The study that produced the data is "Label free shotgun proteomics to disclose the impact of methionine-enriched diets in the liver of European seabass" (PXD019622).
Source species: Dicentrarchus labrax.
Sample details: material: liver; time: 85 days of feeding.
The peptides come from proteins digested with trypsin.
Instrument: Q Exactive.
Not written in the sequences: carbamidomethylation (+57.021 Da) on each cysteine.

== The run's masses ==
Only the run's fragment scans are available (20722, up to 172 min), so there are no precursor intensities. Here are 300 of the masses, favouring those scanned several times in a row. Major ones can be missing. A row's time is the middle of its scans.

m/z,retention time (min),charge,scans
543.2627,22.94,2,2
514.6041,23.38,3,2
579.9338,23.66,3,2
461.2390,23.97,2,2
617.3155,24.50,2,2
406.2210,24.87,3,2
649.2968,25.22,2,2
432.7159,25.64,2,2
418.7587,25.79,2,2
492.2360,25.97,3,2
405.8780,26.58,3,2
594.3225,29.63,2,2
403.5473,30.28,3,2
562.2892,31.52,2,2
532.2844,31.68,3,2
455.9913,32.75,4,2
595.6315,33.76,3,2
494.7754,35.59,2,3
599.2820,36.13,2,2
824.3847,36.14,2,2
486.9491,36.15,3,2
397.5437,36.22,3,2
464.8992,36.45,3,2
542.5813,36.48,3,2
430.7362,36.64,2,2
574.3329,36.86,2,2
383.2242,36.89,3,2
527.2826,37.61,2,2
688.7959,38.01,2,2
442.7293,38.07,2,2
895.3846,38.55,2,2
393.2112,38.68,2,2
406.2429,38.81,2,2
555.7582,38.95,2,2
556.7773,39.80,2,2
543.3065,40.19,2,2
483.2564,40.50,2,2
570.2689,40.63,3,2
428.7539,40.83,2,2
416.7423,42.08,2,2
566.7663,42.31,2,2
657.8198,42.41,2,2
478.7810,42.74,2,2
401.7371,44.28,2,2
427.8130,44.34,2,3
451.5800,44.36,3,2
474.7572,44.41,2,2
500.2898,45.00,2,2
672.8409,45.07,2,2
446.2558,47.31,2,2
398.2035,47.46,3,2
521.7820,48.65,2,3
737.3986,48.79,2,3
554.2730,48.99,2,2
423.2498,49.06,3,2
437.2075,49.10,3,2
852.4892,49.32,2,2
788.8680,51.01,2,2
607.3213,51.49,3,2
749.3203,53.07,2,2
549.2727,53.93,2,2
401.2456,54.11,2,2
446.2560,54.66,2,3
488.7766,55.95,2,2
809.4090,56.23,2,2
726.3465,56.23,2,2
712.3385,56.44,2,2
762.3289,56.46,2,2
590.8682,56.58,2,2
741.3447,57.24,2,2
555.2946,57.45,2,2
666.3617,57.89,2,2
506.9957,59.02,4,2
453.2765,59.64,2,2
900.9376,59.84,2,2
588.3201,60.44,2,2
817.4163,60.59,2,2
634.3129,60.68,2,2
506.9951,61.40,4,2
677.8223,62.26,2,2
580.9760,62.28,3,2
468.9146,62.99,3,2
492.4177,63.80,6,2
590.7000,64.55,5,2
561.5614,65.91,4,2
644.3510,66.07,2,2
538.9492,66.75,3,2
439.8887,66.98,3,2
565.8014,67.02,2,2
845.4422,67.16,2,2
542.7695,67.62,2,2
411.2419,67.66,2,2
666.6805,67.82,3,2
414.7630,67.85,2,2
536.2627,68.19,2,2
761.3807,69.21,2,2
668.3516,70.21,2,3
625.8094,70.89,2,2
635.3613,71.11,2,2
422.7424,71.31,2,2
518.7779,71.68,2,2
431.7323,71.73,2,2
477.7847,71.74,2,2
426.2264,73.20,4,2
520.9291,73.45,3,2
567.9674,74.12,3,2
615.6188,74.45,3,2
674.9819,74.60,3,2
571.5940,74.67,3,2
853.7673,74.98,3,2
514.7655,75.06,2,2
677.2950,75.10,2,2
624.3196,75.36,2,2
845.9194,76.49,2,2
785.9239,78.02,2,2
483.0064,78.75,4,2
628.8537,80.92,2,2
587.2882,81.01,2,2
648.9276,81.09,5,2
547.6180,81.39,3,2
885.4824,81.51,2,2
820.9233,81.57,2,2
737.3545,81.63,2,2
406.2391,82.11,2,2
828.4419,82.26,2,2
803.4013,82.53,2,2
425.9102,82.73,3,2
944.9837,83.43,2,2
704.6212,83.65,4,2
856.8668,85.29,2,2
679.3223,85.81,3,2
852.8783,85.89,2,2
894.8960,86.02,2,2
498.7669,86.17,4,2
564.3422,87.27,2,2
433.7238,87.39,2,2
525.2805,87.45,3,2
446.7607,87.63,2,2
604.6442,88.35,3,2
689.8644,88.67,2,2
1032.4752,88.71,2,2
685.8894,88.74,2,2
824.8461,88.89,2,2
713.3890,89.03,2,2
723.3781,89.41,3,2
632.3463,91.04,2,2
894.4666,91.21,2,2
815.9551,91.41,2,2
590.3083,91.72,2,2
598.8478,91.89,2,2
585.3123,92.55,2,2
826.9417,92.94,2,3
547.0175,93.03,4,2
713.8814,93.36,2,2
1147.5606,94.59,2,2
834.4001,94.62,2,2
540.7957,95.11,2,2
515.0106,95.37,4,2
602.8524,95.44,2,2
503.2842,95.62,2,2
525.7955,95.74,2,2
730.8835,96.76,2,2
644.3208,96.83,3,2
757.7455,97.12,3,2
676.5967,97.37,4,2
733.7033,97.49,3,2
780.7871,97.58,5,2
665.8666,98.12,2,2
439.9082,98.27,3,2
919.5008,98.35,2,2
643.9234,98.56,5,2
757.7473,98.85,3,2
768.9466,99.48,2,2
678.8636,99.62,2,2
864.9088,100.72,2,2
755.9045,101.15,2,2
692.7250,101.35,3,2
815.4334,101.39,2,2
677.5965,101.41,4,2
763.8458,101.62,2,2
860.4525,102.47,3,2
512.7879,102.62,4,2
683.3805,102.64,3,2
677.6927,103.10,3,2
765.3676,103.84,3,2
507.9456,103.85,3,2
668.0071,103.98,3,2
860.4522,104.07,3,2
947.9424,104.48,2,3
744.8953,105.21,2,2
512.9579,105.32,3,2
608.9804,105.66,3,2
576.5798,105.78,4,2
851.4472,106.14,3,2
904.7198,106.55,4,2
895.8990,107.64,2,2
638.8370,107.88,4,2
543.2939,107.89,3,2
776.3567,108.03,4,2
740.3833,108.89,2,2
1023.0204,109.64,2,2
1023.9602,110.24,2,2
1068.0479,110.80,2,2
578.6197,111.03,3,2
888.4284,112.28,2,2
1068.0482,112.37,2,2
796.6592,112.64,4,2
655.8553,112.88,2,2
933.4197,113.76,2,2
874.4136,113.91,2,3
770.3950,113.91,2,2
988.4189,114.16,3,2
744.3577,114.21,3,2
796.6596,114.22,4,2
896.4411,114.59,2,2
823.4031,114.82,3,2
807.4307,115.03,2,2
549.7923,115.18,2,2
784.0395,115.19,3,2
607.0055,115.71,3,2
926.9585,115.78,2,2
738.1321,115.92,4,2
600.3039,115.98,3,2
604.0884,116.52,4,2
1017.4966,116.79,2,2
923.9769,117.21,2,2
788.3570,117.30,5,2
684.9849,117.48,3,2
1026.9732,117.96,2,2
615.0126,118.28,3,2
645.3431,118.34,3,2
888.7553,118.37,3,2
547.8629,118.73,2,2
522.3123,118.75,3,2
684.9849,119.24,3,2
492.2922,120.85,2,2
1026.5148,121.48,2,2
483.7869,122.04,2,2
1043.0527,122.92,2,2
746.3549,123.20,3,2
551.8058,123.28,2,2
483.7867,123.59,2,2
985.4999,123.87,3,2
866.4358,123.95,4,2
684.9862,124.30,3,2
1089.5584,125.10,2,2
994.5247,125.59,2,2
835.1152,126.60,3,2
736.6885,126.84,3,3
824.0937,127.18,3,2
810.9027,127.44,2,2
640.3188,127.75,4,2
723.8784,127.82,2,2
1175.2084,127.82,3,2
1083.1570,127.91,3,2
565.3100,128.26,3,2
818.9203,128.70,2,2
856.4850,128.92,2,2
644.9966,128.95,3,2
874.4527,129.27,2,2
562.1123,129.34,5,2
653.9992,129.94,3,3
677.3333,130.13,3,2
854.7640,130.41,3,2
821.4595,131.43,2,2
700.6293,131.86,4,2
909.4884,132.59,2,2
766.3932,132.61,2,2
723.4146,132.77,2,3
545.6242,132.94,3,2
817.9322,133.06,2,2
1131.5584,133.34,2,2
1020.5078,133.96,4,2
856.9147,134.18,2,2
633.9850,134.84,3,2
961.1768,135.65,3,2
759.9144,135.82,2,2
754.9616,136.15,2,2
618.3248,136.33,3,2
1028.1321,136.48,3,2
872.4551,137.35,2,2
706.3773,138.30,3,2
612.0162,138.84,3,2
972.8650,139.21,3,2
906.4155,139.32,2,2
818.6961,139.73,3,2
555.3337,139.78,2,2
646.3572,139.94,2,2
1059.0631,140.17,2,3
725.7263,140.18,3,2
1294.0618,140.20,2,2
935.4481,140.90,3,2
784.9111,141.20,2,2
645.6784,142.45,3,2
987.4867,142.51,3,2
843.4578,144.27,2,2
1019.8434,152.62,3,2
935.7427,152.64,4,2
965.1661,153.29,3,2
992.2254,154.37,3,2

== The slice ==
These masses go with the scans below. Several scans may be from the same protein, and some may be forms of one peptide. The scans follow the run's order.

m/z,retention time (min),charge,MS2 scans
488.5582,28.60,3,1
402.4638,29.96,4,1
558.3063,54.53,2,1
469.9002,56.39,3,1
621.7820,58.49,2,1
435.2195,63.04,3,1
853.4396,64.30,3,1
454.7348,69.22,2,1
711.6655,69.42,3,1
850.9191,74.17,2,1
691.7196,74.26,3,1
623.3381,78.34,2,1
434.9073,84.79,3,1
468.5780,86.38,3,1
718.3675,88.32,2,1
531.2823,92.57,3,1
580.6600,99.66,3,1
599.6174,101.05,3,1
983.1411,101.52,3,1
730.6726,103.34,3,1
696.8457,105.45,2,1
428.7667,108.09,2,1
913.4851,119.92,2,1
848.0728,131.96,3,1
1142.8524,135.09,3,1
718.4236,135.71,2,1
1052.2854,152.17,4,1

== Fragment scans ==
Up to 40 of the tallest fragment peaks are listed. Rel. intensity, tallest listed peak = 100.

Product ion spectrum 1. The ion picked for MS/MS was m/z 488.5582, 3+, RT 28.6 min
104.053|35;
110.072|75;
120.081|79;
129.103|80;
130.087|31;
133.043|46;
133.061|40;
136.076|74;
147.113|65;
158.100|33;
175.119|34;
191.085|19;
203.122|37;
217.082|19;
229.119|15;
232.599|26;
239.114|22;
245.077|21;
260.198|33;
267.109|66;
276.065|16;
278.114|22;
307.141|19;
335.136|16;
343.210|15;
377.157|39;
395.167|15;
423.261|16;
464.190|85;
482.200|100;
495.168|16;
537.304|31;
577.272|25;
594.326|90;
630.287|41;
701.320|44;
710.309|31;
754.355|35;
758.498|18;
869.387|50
Leading candidate: HEQSIDCGGGYIK [high]
Peaks accounted for: Imm-H (110.072), y1-H2O (129.103), y1-NH3 (130.087), Imm-C(cam) (133.043), Imm-Y (136.076), y1 (147.113), int(ID) (229.119), b4-H2O^2+ (232.599), a2 (239.114), y2 (260.198), b2 (267.109), int(DC) (276.065), int(GGY) (278.114), int(GGGY) (335.136), b3-H2O (377.157), b3 (395.167), y3 (423.261), b8^2+ (464.190), b4 (482.200), y5 (537.304), b5-H2O (577.272), y6 (594.326), b6 (710.309), y7 (754.355), y8 (869.387)

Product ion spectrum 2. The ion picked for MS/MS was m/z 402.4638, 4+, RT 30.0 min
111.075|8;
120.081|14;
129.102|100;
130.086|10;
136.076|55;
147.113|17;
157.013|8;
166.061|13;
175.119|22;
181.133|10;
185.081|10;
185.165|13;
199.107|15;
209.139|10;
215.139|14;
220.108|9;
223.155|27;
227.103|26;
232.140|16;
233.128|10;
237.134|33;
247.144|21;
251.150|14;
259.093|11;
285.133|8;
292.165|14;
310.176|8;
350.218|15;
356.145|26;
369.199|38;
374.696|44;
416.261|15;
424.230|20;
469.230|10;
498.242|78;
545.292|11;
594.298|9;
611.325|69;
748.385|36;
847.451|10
Leading candidate: KYPEEIVHIEHGR [high]
Peaks accounted for: Imm-Y (136.076), y1 (175.119), int(PE-CO) (199.107), int(VH-CO) (209.139), int(HI-CO) (223.155), int(PE) (227.103), y2 (232.140), int(VH) (237.134), int(HI) (251.150), int(EE) (259.093), b2 (292.165), int(IVH) (350.218), int(PEE) (356.145), y3 (369.199), y6^2+ (374.696), y7^2+ (424.230), int(PEEI) (469.230), y4 (498.242), y9^2+ (545.292), y5-NH3 (594.298), y5 (611.325), y6 (748.385), y7 (847.451)

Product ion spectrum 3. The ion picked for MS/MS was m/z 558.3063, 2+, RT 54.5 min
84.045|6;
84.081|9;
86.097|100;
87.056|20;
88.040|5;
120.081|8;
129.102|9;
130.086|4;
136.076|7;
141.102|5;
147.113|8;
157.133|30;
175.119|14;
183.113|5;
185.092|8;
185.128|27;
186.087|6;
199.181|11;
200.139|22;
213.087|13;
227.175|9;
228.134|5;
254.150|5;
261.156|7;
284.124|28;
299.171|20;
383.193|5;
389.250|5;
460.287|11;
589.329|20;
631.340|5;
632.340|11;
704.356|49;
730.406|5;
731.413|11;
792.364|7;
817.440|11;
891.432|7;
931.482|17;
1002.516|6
Leading candidate: LANIDEATLR [high]
Peaks accounted for: Imm-E-H2O (84.045), Imm-L/I (86.097), Imm-N (87.056), Imm-D (88.040), a2 (157.133), y1 (175.119), b2 (185.128), int(AN) (186.087), int(NI-CO) (200.139), int(NI) (228.134), b3 (299.171), y3 (389.250), y4 (460.287), y5 (589.329), y6 (704.356), y7 (817.440), y8 (931.482), y9 (1002.516)
Probable second peptide in the scan: DPAVVGELANK, 2+, precursor 556.80. Ions: y1 (147.113), b2 (213.087), y2 (261.156), b3 (284.124), b4 (383.193), y6 (631.340), y7 (730.406)

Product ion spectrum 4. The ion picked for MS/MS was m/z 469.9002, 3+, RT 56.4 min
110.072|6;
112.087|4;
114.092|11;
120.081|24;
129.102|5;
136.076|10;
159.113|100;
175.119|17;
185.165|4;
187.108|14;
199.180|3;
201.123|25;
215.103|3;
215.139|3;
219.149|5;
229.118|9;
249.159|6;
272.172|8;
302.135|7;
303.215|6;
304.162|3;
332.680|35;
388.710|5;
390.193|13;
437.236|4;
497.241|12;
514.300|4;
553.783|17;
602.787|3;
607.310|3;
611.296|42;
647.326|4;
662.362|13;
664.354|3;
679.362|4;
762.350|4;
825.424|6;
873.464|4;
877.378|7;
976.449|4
Leading candidate: SVDIVDDGFRER [high]
Peaks accounted for: Imm-R-NH3 (112.087), Imm-F (120.081), a2 (159.113), y1 (175.119), b2 (187.108), int(DI-CO) (201.123), int(VD) (215.103), int(DI) (229.118), b3 (302.135), y2 (304.162), y5^2+ (332.680), y6^2+ (390.193), y8^2+ (497.241), y9^2+ (553.783), y10-NH3^2+ (602.787), y10^2+ (611.296), y5-NH3 (647.326), y5 (664.354), y6-NH3 (762.350), y7-NH3 (877.378), y8-NH3 (976.449)

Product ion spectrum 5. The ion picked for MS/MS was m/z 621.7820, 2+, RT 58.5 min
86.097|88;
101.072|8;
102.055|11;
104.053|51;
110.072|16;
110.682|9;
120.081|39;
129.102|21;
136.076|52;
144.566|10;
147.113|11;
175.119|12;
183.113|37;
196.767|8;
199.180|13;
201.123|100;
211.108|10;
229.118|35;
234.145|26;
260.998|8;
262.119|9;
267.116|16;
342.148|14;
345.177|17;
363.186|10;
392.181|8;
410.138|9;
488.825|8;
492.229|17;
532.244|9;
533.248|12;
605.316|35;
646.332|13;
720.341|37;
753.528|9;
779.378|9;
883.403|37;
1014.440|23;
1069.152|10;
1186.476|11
Leading candidate: EVMYDLEESK [high]
Peaks accounted for: Imm-L/I (86.097), a1 (102.055), Imm-M (104.053), y1-H2O (129.102), Imm-Y (136.076), y1 (147.113), a2 (201.123), b2-H2O (211.108), b2 (229.118), y2 (234.145), b3-H2O (342.148), y3-H2O (345.177), y3 (363.186), int(YDL) (392.181), int(MYD) (410.138), y4 (492.229), y5 (605.316), y6 (720.341), y7 (883.403), y8 (1014.440)

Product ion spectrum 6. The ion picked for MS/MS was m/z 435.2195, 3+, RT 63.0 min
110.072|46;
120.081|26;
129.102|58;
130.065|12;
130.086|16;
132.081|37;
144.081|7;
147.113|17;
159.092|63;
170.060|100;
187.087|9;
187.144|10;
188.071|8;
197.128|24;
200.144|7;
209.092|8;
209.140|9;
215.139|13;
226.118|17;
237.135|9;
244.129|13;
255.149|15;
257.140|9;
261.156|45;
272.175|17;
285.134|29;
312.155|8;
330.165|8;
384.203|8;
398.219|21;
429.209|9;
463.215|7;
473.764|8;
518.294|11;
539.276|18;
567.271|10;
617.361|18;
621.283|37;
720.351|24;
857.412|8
Leading candidate: WIFHVGTSDNK [high]
Peaks accounted for: Imm-H (110.072), Imm-F (120.081), y1-H2O (129.102), y1-NH3 (130.086), y1 (147.113), Imm-W (159.092), int(HV-CO) (209.140), int(HV) (237.135), y2-NH3 (244.129), int(FH-CO) (257.140), y2 (261.156), a2 (272.175), int(FH) (285.134), int(FHV) (384.203), int(IFH) (398.219), y8^2+ (429.209), y4 (463.215), y6 (621.283), y7 (720.351), y8 (857.412)

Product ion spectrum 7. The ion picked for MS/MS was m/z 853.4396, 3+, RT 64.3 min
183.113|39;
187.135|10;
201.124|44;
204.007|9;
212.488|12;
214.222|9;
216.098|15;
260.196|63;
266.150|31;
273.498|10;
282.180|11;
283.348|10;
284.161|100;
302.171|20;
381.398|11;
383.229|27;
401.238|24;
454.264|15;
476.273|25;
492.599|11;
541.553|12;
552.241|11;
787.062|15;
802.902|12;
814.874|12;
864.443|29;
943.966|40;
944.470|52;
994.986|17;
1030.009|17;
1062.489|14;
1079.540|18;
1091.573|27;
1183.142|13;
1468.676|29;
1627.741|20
Leading candidate: VTTVVATPGQGPDRPQEVSYTDIK [fairly high]
Peaks accounted for: b2-H2O (183.113), b2 (201.124), y2 (260.196), b3-H2O (284.161), b3 (302.171), b4-H2O (383.229), b4 (401.238), y4 (476.273), int(PGQGPD) (552.241), y14^2+ (802.902), y17^2+ (943.966), y17^2+ 13C (944.470), y19^2+ (1030.009), y20^2+ (1079.540), b12-NH3 (1091.573)

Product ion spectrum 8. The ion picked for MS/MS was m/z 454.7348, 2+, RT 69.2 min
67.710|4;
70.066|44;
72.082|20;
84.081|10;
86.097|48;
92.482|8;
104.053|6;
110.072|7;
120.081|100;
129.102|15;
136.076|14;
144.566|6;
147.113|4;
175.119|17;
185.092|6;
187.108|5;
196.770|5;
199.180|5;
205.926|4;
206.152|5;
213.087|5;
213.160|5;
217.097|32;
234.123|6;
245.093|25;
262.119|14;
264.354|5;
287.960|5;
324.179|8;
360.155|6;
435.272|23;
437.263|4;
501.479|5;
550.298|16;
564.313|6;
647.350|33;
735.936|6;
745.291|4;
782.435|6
Leading candidate: FNPDFIR [fairly high]
Peaks accounted for: Imm-P (70.066), Imm-L/I (86.097), Imm-F (120.081), y1 (175.119), int(PD-CO) (185.092), int(PD) (213.087), a2 (234.123), b2-NH3 (245.093), b2 (262.119), y5^2+ (324.179), int(PDF) (360.155), y3 (435.272), y4 (550.298), y5 (647.350)

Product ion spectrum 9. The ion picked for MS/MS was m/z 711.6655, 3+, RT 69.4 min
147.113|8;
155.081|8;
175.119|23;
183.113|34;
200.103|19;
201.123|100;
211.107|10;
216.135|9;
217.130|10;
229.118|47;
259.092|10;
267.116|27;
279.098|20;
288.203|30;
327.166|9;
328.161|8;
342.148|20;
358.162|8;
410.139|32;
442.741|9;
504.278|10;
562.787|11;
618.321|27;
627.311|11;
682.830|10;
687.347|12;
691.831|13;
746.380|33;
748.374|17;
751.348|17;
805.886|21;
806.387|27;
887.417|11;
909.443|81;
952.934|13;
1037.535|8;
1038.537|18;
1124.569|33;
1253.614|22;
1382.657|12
Against scan 5, the neutral mass is about 890.43 Da heavier. The peaks in common include scan 5's b2. Shifted by that mass: scan 5's y1 to 1037.535 (y8 here), y2 to 1124.569 (y9 here), y3 to 1253.614 (y10 here), y4 to 1382.657 (y11 here).
Leading candidate: EVMYDLEESKYQNSELR [high]
Peaks accounted for: y1 (175.119), a2 (201.123), b2-H2O (211.107), int(SK) (216.135), b2 (229.118), int(EE) (259.092), int(YD) (279.098), y2 (288.203), b3-H2O (342.148), int(DLE) (358.162), int(MYD) (410.139), y4 (504.278), y9^2+ (562.787), y5 (618.321), y10^2+ (627.311), y11-H2O^2+ (682.830), y11^2+ (691.831), y6 (746.380), y12^2+ (748.374), y13^2+ (805.886), y13^2+ 13C (806.387), y14^2+ (887.417), y7 (909.443), y15^2+ (952.934), y8 (1037.535), y9 (1124.569), y10 (1253.614), y11 (1382.657)

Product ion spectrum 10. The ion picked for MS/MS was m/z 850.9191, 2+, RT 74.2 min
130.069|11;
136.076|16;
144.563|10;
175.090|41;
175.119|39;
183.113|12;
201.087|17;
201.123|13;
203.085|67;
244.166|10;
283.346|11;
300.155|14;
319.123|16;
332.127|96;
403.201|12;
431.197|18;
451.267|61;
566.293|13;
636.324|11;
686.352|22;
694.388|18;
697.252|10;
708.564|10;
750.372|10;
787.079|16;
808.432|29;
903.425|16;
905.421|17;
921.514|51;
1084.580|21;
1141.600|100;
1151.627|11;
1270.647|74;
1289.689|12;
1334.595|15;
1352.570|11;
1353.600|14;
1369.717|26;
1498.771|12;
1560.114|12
Leading candidate: MAEVEGYINKDYLR [high]
Peaks accounted for: Imm-Y (136.076), a2 (175.090), y1 (175.119), int(AE) (201.087), b2 (203.085), int(AEV) (300.155), b3 (332.127), a4 (403.201), b4 (431.197), y3 (451.267), y4 (566.293), y5 (694.388), y6 (808.432), y7 (921.514), y8 (1084.580), y9 (1141.600), y10 (1270.647), y11 (1369.717)

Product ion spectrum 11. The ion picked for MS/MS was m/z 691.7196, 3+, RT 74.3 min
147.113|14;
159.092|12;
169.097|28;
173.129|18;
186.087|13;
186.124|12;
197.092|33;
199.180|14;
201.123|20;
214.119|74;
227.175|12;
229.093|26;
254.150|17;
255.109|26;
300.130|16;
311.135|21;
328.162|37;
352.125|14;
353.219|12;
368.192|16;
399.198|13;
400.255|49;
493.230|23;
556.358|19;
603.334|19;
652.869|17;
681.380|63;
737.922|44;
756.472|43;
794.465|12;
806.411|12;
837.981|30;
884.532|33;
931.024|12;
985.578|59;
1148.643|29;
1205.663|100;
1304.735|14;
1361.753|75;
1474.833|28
Leading candidate: VNNASLIGVGYTQSLRPGVK [high]
Peaks accounted for: y1 (147.113), int(SL-CO) (173.129), int(NA) (186.087), a2 (186.124), b2-NH3 (197.092), int(LI-CO) (199.180), int(SL) (201.123), b2 (214.119), int(LI) (227.175), int(NN) (229.093), int(PGV) (254.150), int(NNA) (300.130), b3-NH3 (311.135), b3 (328.162), b4 (399.198), y4 (400.255), y5 (556.358), y11^2+ (603.334), y12^2+ (652.869), y13^2+ (681.380), y14^2+ (737.922), y7 (756.472), y15^2+ (794.465), y16^2+ (837.981), y8 (884.532), y9 (985.578), y10 (1148.643), y11 (1205.663), y12 (1304.735), y13 (1361.753), y14 (1474.833)

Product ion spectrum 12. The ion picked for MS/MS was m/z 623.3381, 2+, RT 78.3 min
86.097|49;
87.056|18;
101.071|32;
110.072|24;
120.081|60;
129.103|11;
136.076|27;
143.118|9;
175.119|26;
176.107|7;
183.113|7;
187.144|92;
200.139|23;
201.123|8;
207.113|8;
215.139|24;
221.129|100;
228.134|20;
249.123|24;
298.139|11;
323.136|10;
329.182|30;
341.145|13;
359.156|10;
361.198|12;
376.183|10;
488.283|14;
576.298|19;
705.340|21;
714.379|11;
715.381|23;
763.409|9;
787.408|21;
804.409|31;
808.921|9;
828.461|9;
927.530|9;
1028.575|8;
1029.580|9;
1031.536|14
Leading candidate: TLNIVESLNDK [high]
Peaks accounted for: Imm-L/I (86.097), Imm-N (87.056), y1-H2O (129.103), a2 (187.144), b2 (215.139), b3 (329.182), y3-NH3 (359.156), y3 (376.183), y5 (576.298), y6 (705.340), y7 (804.409), y9 (1031.536)

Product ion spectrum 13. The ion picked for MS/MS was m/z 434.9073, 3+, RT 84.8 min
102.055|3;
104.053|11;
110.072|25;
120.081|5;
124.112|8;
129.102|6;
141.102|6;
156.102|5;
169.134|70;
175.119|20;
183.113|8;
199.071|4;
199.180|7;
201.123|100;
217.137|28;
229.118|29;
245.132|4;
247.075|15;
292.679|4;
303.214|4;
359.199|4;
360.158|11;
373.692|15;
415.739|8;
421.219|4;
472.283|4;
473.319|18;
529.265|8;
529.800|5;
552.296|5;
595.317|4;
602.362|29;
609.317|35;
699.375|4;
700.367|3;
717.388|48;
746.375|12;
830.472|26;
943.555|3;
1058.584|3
Leading candidate: LMDLLDEGLKR [high]
Peaks accounted for: Imm-E (102.055), Imm-M (104.053), y1 (175.119), a2 (217.137), b2 (245.132), y5-H2O^2+ (292.679), y2 (303.214), y6^2+ (359.199), b3 (360.158), y7^2+ (415.739), y8^2+ (472.283), y4 (473.319), y9^2+ (529.800), y10^2+ (595.317), y5 (602.362), y6-H2O (699.375), y6-NH3 (700.367), y6 (717.388), y7 (830.472), y8 (943.555), y9 (1058.584)

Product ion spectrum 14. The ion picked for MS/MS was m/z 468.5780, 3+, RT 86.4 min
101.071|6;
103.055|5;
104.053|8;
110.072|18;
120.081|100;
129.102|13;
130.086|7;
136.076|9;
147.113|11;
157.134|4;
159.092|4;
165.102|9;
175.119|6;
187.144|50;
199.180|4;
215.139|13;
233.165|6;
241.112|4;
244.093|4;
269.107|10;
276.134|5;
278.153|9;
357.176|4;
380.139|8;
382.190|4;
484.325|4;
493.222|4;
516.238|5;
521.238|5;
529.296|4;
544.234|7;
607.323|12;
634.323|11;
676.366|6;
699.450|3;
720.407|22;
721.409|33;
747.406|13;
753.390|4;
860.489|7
Leading candidate: FQMHILLNEMK [high]
Peaks accounted for: Imm-Q (101.071), Imm-M (104.053), Imm-H (110.072), Imm-F (120.081), y1-H2O (129.102), y1-NH3 (130.086), y1 (147.113), int(MH-CO) (241.112), int(NE) (244.093), int(MH) (269.107), b2 (276.134), y2 (278.153), int(LNE) (357.176), int(MHI) (382.190), a4 (516.238), y4 (521.238), b4 (544.234), y5 (634.323), y6 (747.406), y7 (860.489)

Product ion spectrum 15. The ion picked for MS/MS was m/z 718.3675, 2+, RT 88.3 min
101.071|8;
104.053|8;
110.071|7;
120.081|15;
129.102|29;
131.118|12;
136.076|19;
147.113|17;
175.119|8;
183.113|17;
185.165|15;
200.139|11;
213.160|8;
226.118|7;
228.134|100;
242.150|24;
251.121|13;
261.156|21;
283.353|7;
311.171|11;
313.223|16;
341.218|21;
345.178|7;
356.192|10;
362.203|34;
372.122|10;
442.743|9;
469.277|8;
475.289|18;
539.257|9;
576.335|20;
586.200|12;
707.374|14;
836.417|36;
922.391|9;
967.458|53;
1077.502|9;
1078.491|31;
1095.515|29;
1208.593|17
Leading candidate: AGVIQMEMTLTNK [high]
Peaks accounted for: a2 (101.071), Imm-M (104.053), y1-H2O (129.102), y1 (147.113), int(VI-CO) (185.165), a3 (200.139), int(VI) (213.160), b3 (228.134), int(IQ) (242.150), y2 (261.156), a4 (313.223), b4 (341.218), y3-NH3 (345.178), y3 (362.203), b5 (469.277), y4 (475.289), y9-H2O^2+ (539.257), y5 (576.335), y6 (707.374), y7 (836.417), y8 (967.458), y9-H2O (1077.502), y9-NH3 (1078.491), y9 (1095.515), y10 (1208.593)

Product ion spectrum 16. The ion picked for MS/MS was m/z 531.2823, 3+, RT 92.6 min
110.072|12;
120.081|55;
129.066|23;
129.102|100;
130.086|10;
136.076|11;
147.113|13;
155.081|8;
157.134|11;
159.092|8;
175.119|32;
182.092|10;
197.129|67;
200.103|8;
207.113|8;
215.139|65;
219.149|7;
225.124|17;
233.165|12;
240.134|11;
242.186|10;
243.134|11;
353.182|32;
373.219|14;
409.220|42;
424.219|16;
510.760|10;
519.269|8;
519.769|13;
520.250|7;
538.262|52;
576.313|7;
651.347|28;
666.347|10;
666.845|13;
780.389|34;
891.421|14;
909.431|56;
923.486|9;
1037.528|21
Leading candidate: EIQALKEELESFR [high]
Peaks accounted for: Imm-F (120.081), y1 (175.119), int(QA) (200.103), a2 (215.139), b2-H2O (225.124), int(LK) (242.186), b2 (243.134), b3-H2O (353.182), y3 (409.220), b4-H2O (424.219), y8^2+ (519.269), y4-H2O (520.250), y4 (538.262), y5 (651.347), y11-H2O^2+ (666.347), y11-NH3^2+ (666.845), y6 (780.389), y7-H2O (891.421), y7 (909.431), b8-H2O (923.486), y8 (1037.528)

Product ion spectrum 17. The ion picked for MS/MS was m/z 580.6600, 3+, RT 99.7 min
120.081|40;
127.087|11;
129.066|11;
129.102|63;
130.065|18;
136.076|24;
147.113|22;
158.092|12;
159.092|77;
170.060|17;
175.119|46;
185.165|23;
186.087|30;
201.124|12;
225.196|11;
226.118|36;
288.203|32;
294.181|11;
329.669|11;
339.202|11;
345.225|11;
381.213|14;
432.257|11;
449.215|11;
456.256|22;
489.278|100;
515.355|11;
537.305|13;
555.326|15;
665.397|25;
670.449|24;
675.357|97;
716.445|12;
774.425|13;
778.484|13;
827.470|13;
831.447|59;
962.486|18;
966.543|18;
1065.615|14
Leading candidate: KLPTPQLMGVWGSAVR [high]
Peaks accounted for: y1-NH3 (158.092), Imm-W (159.092), y1 (175.119), int(PQ) (226.118), y6-NH3^2+ (329.669), int(PQL) (339.202), y3 (345.225), y4 (432.257), y5 (489.278), int(PTPQL) (537.305), b6 (665.397), y6 (675.357), y7 (774.425), b7 (778.484), y8 (831.447), y9 (962.486), b9 (966.543), b10 (1065.615)

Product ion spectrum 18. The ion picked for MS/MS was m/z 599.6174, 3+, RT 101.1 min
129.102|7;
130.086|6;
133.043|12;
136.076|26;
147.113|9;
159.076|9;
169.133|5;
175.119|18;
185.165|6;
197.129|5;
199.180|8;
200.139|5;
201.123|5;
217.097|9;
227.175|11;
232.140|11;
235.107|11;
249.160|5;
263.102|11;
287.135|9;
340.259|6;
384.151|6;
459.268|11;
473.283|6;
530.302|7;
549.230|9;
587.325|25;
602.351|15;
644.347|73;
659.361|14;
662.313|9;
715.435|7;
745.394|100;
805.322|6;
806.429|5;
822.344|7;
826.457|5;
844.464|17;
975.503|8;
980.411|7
Leading candidate: FDTANLCMVTGGANLGR [high]
Peaks accounted for: Imm-C(cam) (133.043), int(TG) (159.076), y1 (175.119), int(VT) (201.123), y2 (232.140), a2 (235.107), b2 (263.102), int(TAN) (287.135), y4 (459.268), y5 (530.302), b5 (549.230), y6 (587.325), y7 (644.347), b6 (662.313), y8 (745.394), b7-NH3 (805.322), b7 (822.344), y9-H2O (826.457), y9 (844.464), y10 (975.503)

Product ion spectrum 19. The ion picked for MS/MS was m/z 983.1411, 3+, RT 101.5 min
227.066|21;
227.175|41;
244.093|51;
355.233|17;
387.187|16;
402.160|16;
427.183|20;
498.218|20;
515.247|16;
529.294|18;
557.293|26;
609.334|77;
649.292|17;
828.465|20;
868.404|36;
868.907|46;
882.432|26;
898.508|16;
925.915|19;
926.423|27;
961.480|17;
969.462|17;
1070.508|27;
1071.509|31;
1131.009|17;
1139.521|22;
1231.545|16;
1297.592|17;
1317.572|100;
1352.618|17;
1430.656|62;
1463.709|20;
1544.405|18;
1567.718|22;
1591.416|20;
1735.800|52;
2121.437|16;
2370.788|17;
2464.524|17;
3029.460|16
Leading candidate: IIQDSLAQIDDPAHISCTSSADYLASR [high]
Peaks accounted for: b2 (227.175), int(QD) (244.093), b3 (355.233), int(DSLA) (387.187), a5 (529.294), b5 (557.293), y5 (609.334), y16^2+ (868.404), y16^2+ 13C (868.907), y8 (882.432), y17^2+ (925.915), y17^2+ 13C (926.423), y9 (969.462), y10 (1070.508), y10 13C (1071.509), y21-NH3^2+ (1131.009), y21^2+ (1139.521), y12 (1317.572), y25-NH3^2+ (1352.618), y13 (1430.656), y14 (1567.718), y16 (1735.800)

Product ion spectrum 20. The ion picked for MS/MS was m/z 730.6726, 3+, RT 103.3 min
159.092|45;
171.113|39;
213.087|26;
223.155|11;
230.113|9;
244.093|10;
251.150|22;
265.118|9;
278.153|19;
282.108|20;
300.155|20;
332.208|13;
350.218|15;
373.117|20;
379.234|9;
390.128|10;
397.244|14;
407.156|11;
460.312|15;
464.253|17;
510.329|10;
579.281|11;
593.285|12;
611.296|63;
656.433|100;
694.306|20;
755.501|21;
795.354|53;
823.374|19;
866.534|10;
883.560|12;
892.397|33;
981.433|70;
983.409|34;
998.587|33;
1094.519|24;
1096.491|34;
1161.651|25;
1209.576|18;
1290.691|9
Leading candidate: HLVTCPDCLLWTDDSVMK [high]
Peaks accounted for: Imm-W (159.092), int(PD) (213.087), a2 (223.155), b2 (251.150), y2 (278.153), b3-H2O (332.208), b3 (350.218), int(CPD) (373.117), y4 (464.253), y5 (579.281), b5-H2O (593.285), b5 (611.296), y6 (694.306), y7 (795.354), b7 (823.374), y8 (981.433), b8 (983.409), y9 (1094.519), b9 (1096.491), b10 (1209.576)

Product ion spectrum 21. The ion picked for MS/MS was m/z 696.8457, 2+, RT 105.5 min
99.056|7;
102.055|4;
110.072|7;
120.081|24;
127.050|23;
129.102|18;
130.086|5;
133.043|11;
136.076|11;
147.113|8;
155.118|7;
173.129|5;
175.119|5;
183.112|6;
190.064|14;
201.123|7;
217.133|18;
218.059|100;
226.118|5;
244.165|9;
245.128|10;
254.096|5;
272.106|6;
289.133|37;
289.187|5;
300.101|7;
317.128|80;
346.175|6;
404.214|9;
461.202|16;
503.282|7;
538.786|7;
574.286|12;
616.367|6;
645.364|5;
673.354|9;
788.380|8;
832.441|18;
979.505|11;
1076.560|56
Leading candidate: CGVPFTDLVDAAK [high]
Peaks accounted for: Imm-F (120.081), y1-H2O (129.102), y1-NH3 (130.086), a1 (133.043), y1 (147.113), a2 (190.064), y2-NH3 (201.123), int(PF-CO) (217.133), b2 (218.059), int(PF) (245.128), a3 (289.133), y3 (289.187), b3 (317.128), int(PFT) (346.175), y4 (404.214), int(PFTD) (461.202), y5 (503.282), y10^2+ (538.786), int(PFTDL) (574.286), y6 (616.367), int(PFTDLV) (673.354), y8 (832.441), y9 (979.505), y10 (1076.560)

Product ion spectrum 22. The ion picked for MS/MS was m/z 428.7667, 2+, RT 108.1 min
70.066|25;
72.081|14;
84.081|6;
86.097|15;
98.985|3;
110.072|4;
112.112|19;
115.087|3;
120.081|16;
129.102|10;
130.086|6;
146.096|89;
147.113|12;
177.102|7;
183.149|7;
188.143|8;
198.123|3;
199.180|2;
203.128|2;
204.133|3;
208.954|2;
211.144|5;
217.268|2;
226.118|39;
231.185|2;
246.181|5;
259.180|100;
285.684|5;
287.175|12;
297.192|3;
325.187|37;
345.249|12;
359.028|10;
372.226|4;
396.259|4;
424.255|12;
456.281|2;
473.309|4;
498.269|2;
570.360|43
Leading candidate: KSAPINVK [high]
Peaks accounted for: Imm-P (70.066), Imm-V (72.081), Imm-K-NH3 (84.081), Imm-L/I (86.097), y1-H2O (129.102), y1-NH3 (130.086), y1 (147.113), int(PI-CO) (183.149), b2-H2O (198.123), int(PI) (211.144), y2 (246.181), y5^2+ (285.684), int(PIN) (325.187), int(PINV) (424.255), y4-NH3 (456.281), y4 (473.309), y5 (570.360)

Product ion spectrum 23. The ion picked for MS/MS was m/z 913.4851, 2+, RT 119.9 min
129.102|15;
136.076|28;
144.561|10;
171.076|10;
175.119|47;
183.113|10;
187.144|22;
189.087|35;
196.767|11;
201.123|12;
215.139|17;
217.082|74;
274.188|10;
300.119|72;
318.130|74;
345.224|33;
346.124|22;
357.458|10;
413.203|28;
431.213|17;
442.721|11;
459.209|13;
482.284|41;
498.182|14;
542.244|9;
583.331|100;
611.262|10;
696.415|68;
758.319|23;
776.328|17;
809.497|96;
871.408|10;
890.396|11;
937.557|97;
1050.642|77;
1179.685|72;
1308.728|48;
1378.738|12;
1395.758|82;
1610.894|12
Leading candidate: SETLSEELQLITHAVR [high]
Peaks accounted for: y1 (175.119), int(LS-H2O) (183.113), int(TL-CO) (187.144), a2 (189.087), int(LS) (201.123), int(TL) (215.139), b2 (217.082), y2 (274.188), b3-H2O (300.119), b3 (318.130), y3 (345.224), int(SEE) (346.124), b4-H2O (413.203), b4 (431.213), int(LSEE) (459.209), y4 (482.284), y5 (583.331), y6 (696.415), b7-H2O (758.319), b7 (776.328), y7 (809.497), b8-H2O (871.408), y8 (937.557), y9 (1050.642), y10 (1179.685), y11 (1308.728), y12-NH3 (1378.738), y12 (1395.758)

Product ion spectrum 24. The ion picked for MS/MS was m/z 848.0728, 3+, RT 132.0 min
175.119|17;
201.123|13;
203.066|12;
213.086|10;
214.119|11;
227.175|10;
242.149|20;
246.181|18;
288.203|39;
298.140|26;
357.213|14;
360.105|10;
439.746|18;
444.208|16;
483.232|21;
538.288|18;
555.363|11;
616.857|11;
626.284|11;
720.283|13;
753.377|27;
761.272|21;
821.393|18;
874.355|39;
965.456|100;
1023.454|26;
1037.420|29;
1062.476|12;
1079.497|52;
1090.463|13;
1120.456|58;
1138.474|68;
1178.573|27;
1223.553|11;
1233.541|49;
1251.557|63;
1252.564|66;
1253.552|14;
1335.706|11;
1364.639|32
Leading candidate: DDEYTHLYTLIVNPDNTYEVK [high]
Peaks accounted for: a2 (203.066), int(PD) (213.086), int(VN) (214.119), int(LI) (227.175), y2 (246.181), y3-H2O (357.213), b3 (360.105), y8^2+ (483.232), y4 (538.288), b10^2+ (626.284), int(PDNTYE) (720.283), y6 (753.377), b6 (761.272), b7 (874.355), y8 (965.456), b8 (1037.420), y9-NH3 (1062.476), y9 (1079.497), b9-H2O (1120.456), b9 (1138.474), y10 (1178.573), a10 (1223.553), b10-H2O (1233.541), b10 (1251.557), b10 13C (1252.564), b11 (1364.639)

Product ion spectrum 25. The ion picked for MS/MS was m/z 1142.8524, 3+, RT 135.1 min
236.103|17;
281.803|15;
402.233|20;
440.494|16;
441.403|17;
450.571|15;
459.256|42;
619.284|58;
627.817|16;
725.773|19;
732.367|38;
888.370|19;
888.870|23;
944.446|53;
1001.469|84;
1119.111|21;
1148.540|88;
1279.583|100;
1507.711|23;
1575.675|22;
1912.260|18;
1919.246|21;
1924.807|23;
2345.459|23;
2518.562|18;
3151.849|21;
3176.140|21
Leading candidate: LFPSSLNQEDMHGDSVYNIMFGPDICGPGTK [fairly high]
Peaks accounted for: y4 (402.233), y5 (459.256), y6 (619.284), y7 (732.367), y9 (944.446), y10 (1001.469), y11 (1148.540), y12 (1279.583)

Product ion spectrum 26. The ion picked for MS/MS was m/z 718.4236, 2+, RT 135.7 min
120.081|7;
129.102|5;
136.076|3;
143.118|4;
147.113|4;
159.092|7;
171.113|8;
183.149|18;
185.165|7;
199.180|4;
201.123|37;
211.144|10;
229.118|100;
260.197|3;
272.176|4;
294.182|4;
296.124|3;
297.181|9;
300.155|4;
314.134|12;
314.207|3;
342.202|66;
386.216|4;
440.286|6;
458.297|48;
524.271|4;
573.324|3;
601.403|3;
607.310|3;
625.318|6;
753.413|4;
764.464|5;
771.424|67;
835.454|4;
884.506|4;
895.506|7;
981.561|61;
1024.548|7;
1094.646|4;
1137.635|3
Leading candidate: DLLLPIPTDPTLK [high]
Peaks accounted for: y1-H2O (129.102), y1 (147.113), int(LP-CO) (183.149), a2 (201.123), int(LP) (211.144), b2 (229.118), y2 (260.197), int(PTD-H2O) (296.124), int(PTD) (314.134), a3 (314.207), b3 (342.202), y7^2+ (386.216), y4-H2O (440.286), y4 (458.297), int(PIPTD) (524.271), y5 (573.324), int(PTDPTL) (625.318), y7-H2O (753.413), y7 (771.424), y8 (884.506), y9 (981.561), y10 (1094.646)

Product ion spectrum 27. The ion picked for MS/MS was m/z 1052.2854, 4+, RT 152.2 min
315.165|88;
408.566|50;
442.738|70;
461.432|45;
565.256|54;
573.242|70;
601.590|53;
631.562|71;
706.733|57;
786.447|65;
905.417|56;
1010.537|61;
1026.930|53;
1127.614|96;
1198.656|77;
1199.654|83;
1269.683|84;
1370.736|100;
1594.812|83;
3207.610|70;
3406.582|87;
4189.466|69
Leading candidate: ALDTFEEVLMFFGSSITLQKQLDHVIDFGLRESYEK [low]
Peaks accounted for: b8 (905.417), y27^2+ (1594.812), b28-H2O (3207.610)

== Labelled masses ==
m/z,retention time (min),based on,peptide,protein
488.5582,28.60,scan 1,HEQSIDCGGGYIK,Calreticulin (A0A8P4GRU2)
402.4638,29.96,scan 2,KYPEEIVHIEHGR,ampd2a
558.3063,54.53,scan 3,LANIDEATLR,rars1
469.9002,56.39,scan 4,SVDIVDDGFRER,ampd2a
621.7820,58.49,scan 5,EVMYDLEESK,ampd2a
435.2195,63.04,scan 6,WIFHVGTSDNK,Apolipoprotein M (A0A8P4KDX2)
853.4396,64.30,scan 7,VTTVVATPGQGPDRPQEVSYTDIK,[tau protein] kinase (A0A8C4DAT8)
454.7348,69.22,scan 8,FNPDFIR,Complement component C8 beta chain (A0A8P4GIN7)
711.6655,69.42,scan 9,EVMYDLEESKYQNSELR,ampd2a
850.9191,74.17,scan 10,MAEVEGYINKDYLR,Serpin domain-containing protein (A0A8C4H2Q1)
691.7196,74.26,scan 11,VNNASLIGVGYTQSLRPGVK,Non-selective voltage-gated ion channel VDAC3 (A0A8P4JWA1)
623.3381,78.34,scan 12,TLNIVESLNDK,Si:ch211-11k18.4 (A0A8C4ILF0)
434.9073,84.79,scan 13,LMDLLDEGLKR,rars1
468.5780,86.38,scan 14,FQMHILLNEMK,ampd2a
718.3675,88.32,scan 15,AGVIQMEMTLTNK,ap1b1
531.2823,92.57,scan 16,EIQALKEELESFR,hip1
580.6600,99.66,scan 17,KLPTPQLMGVWGSAVR,Complement component C8 beta chain (A0A8P4GIN7)
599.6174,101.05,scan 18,FDTANLCMVTGGANLGR,rps4x
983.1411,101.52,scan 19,IIQDSLAQIDDPAHISCTSSADYLASR,hip1
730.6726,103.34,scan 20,HLVTCPDCLLWTDDSVMK,Apolipoprotein M (A0A8P4KDX2)
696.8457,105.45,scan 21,CGVPFTDLVDAAK,ampd2a
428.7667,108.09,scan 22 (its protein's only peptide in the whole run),KSAPINVK,Titin (A0A8P4FY84) (rests on one peptide)
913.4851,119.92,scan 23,SETLSEELQLITHAVR,ampd2a
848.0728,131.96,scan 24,DDEYTHLYTLIVNPDNTYEVK,Calreticulin (A0A8P4GRU2)
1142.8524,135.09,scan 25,LFPSSLNQEDMHGDSVYNIMFGPDICGPGTK,Calreticulin (A0A8P4GRU2)
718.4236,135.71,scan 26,DLLLPIPTDPTLK,Acyl-coenzyme A thioesterase 4 (A0A8C4ESF6)
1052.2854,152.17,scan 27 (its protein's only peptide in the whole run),ALDTFEEVLMFFGSSITLQKQLDHVIDFGLRESYEK (uncertain),"si:dkey-250d21.1, if the peptide is right (rests on one peptide)"

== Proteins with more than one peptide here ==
- Scans 1, 24 and 25: 3 peptides of Calreticulin (A0A8P4GRU2). These scans cover residues 101-144 and 167-187 of its 427 residues.
- Scans 2, 4, 5, 9, 14, 21 and 23: 7 peptides of AMP deaminase (ampd2a, A0A8C4I0F2). These scans cover residues 267-278, 297-309, 453-463, 507-519, 591-607 and 911-926 of its 948 residues.
- Scans 3 and 13: 2 peptides of Arginine--tRNA ligase, cytoplasmic (rars1, A0A8C4GW49). These scans cover residues 492-502 and 577-586 of its 690 residues.
- Scans 6 and 20: 2 peptides of Apolipoprotein M (A0A8P4KDX2). These scans cover residues 26-36 and 105-122 of its 184 residues.
- Scans 8 and 17: 2 peptides of Complement component C8 beta chain (A0A8P4GIN7). These scans cover residues 819-841 of its 969 residues.
- Scans 16 and 19: 2 peptides of Huntingtin-interacting protein 1-related protein (hip1, A0A8C4DZM6). These scans cover residues 383-395 and 655-681 of its 1124 residues.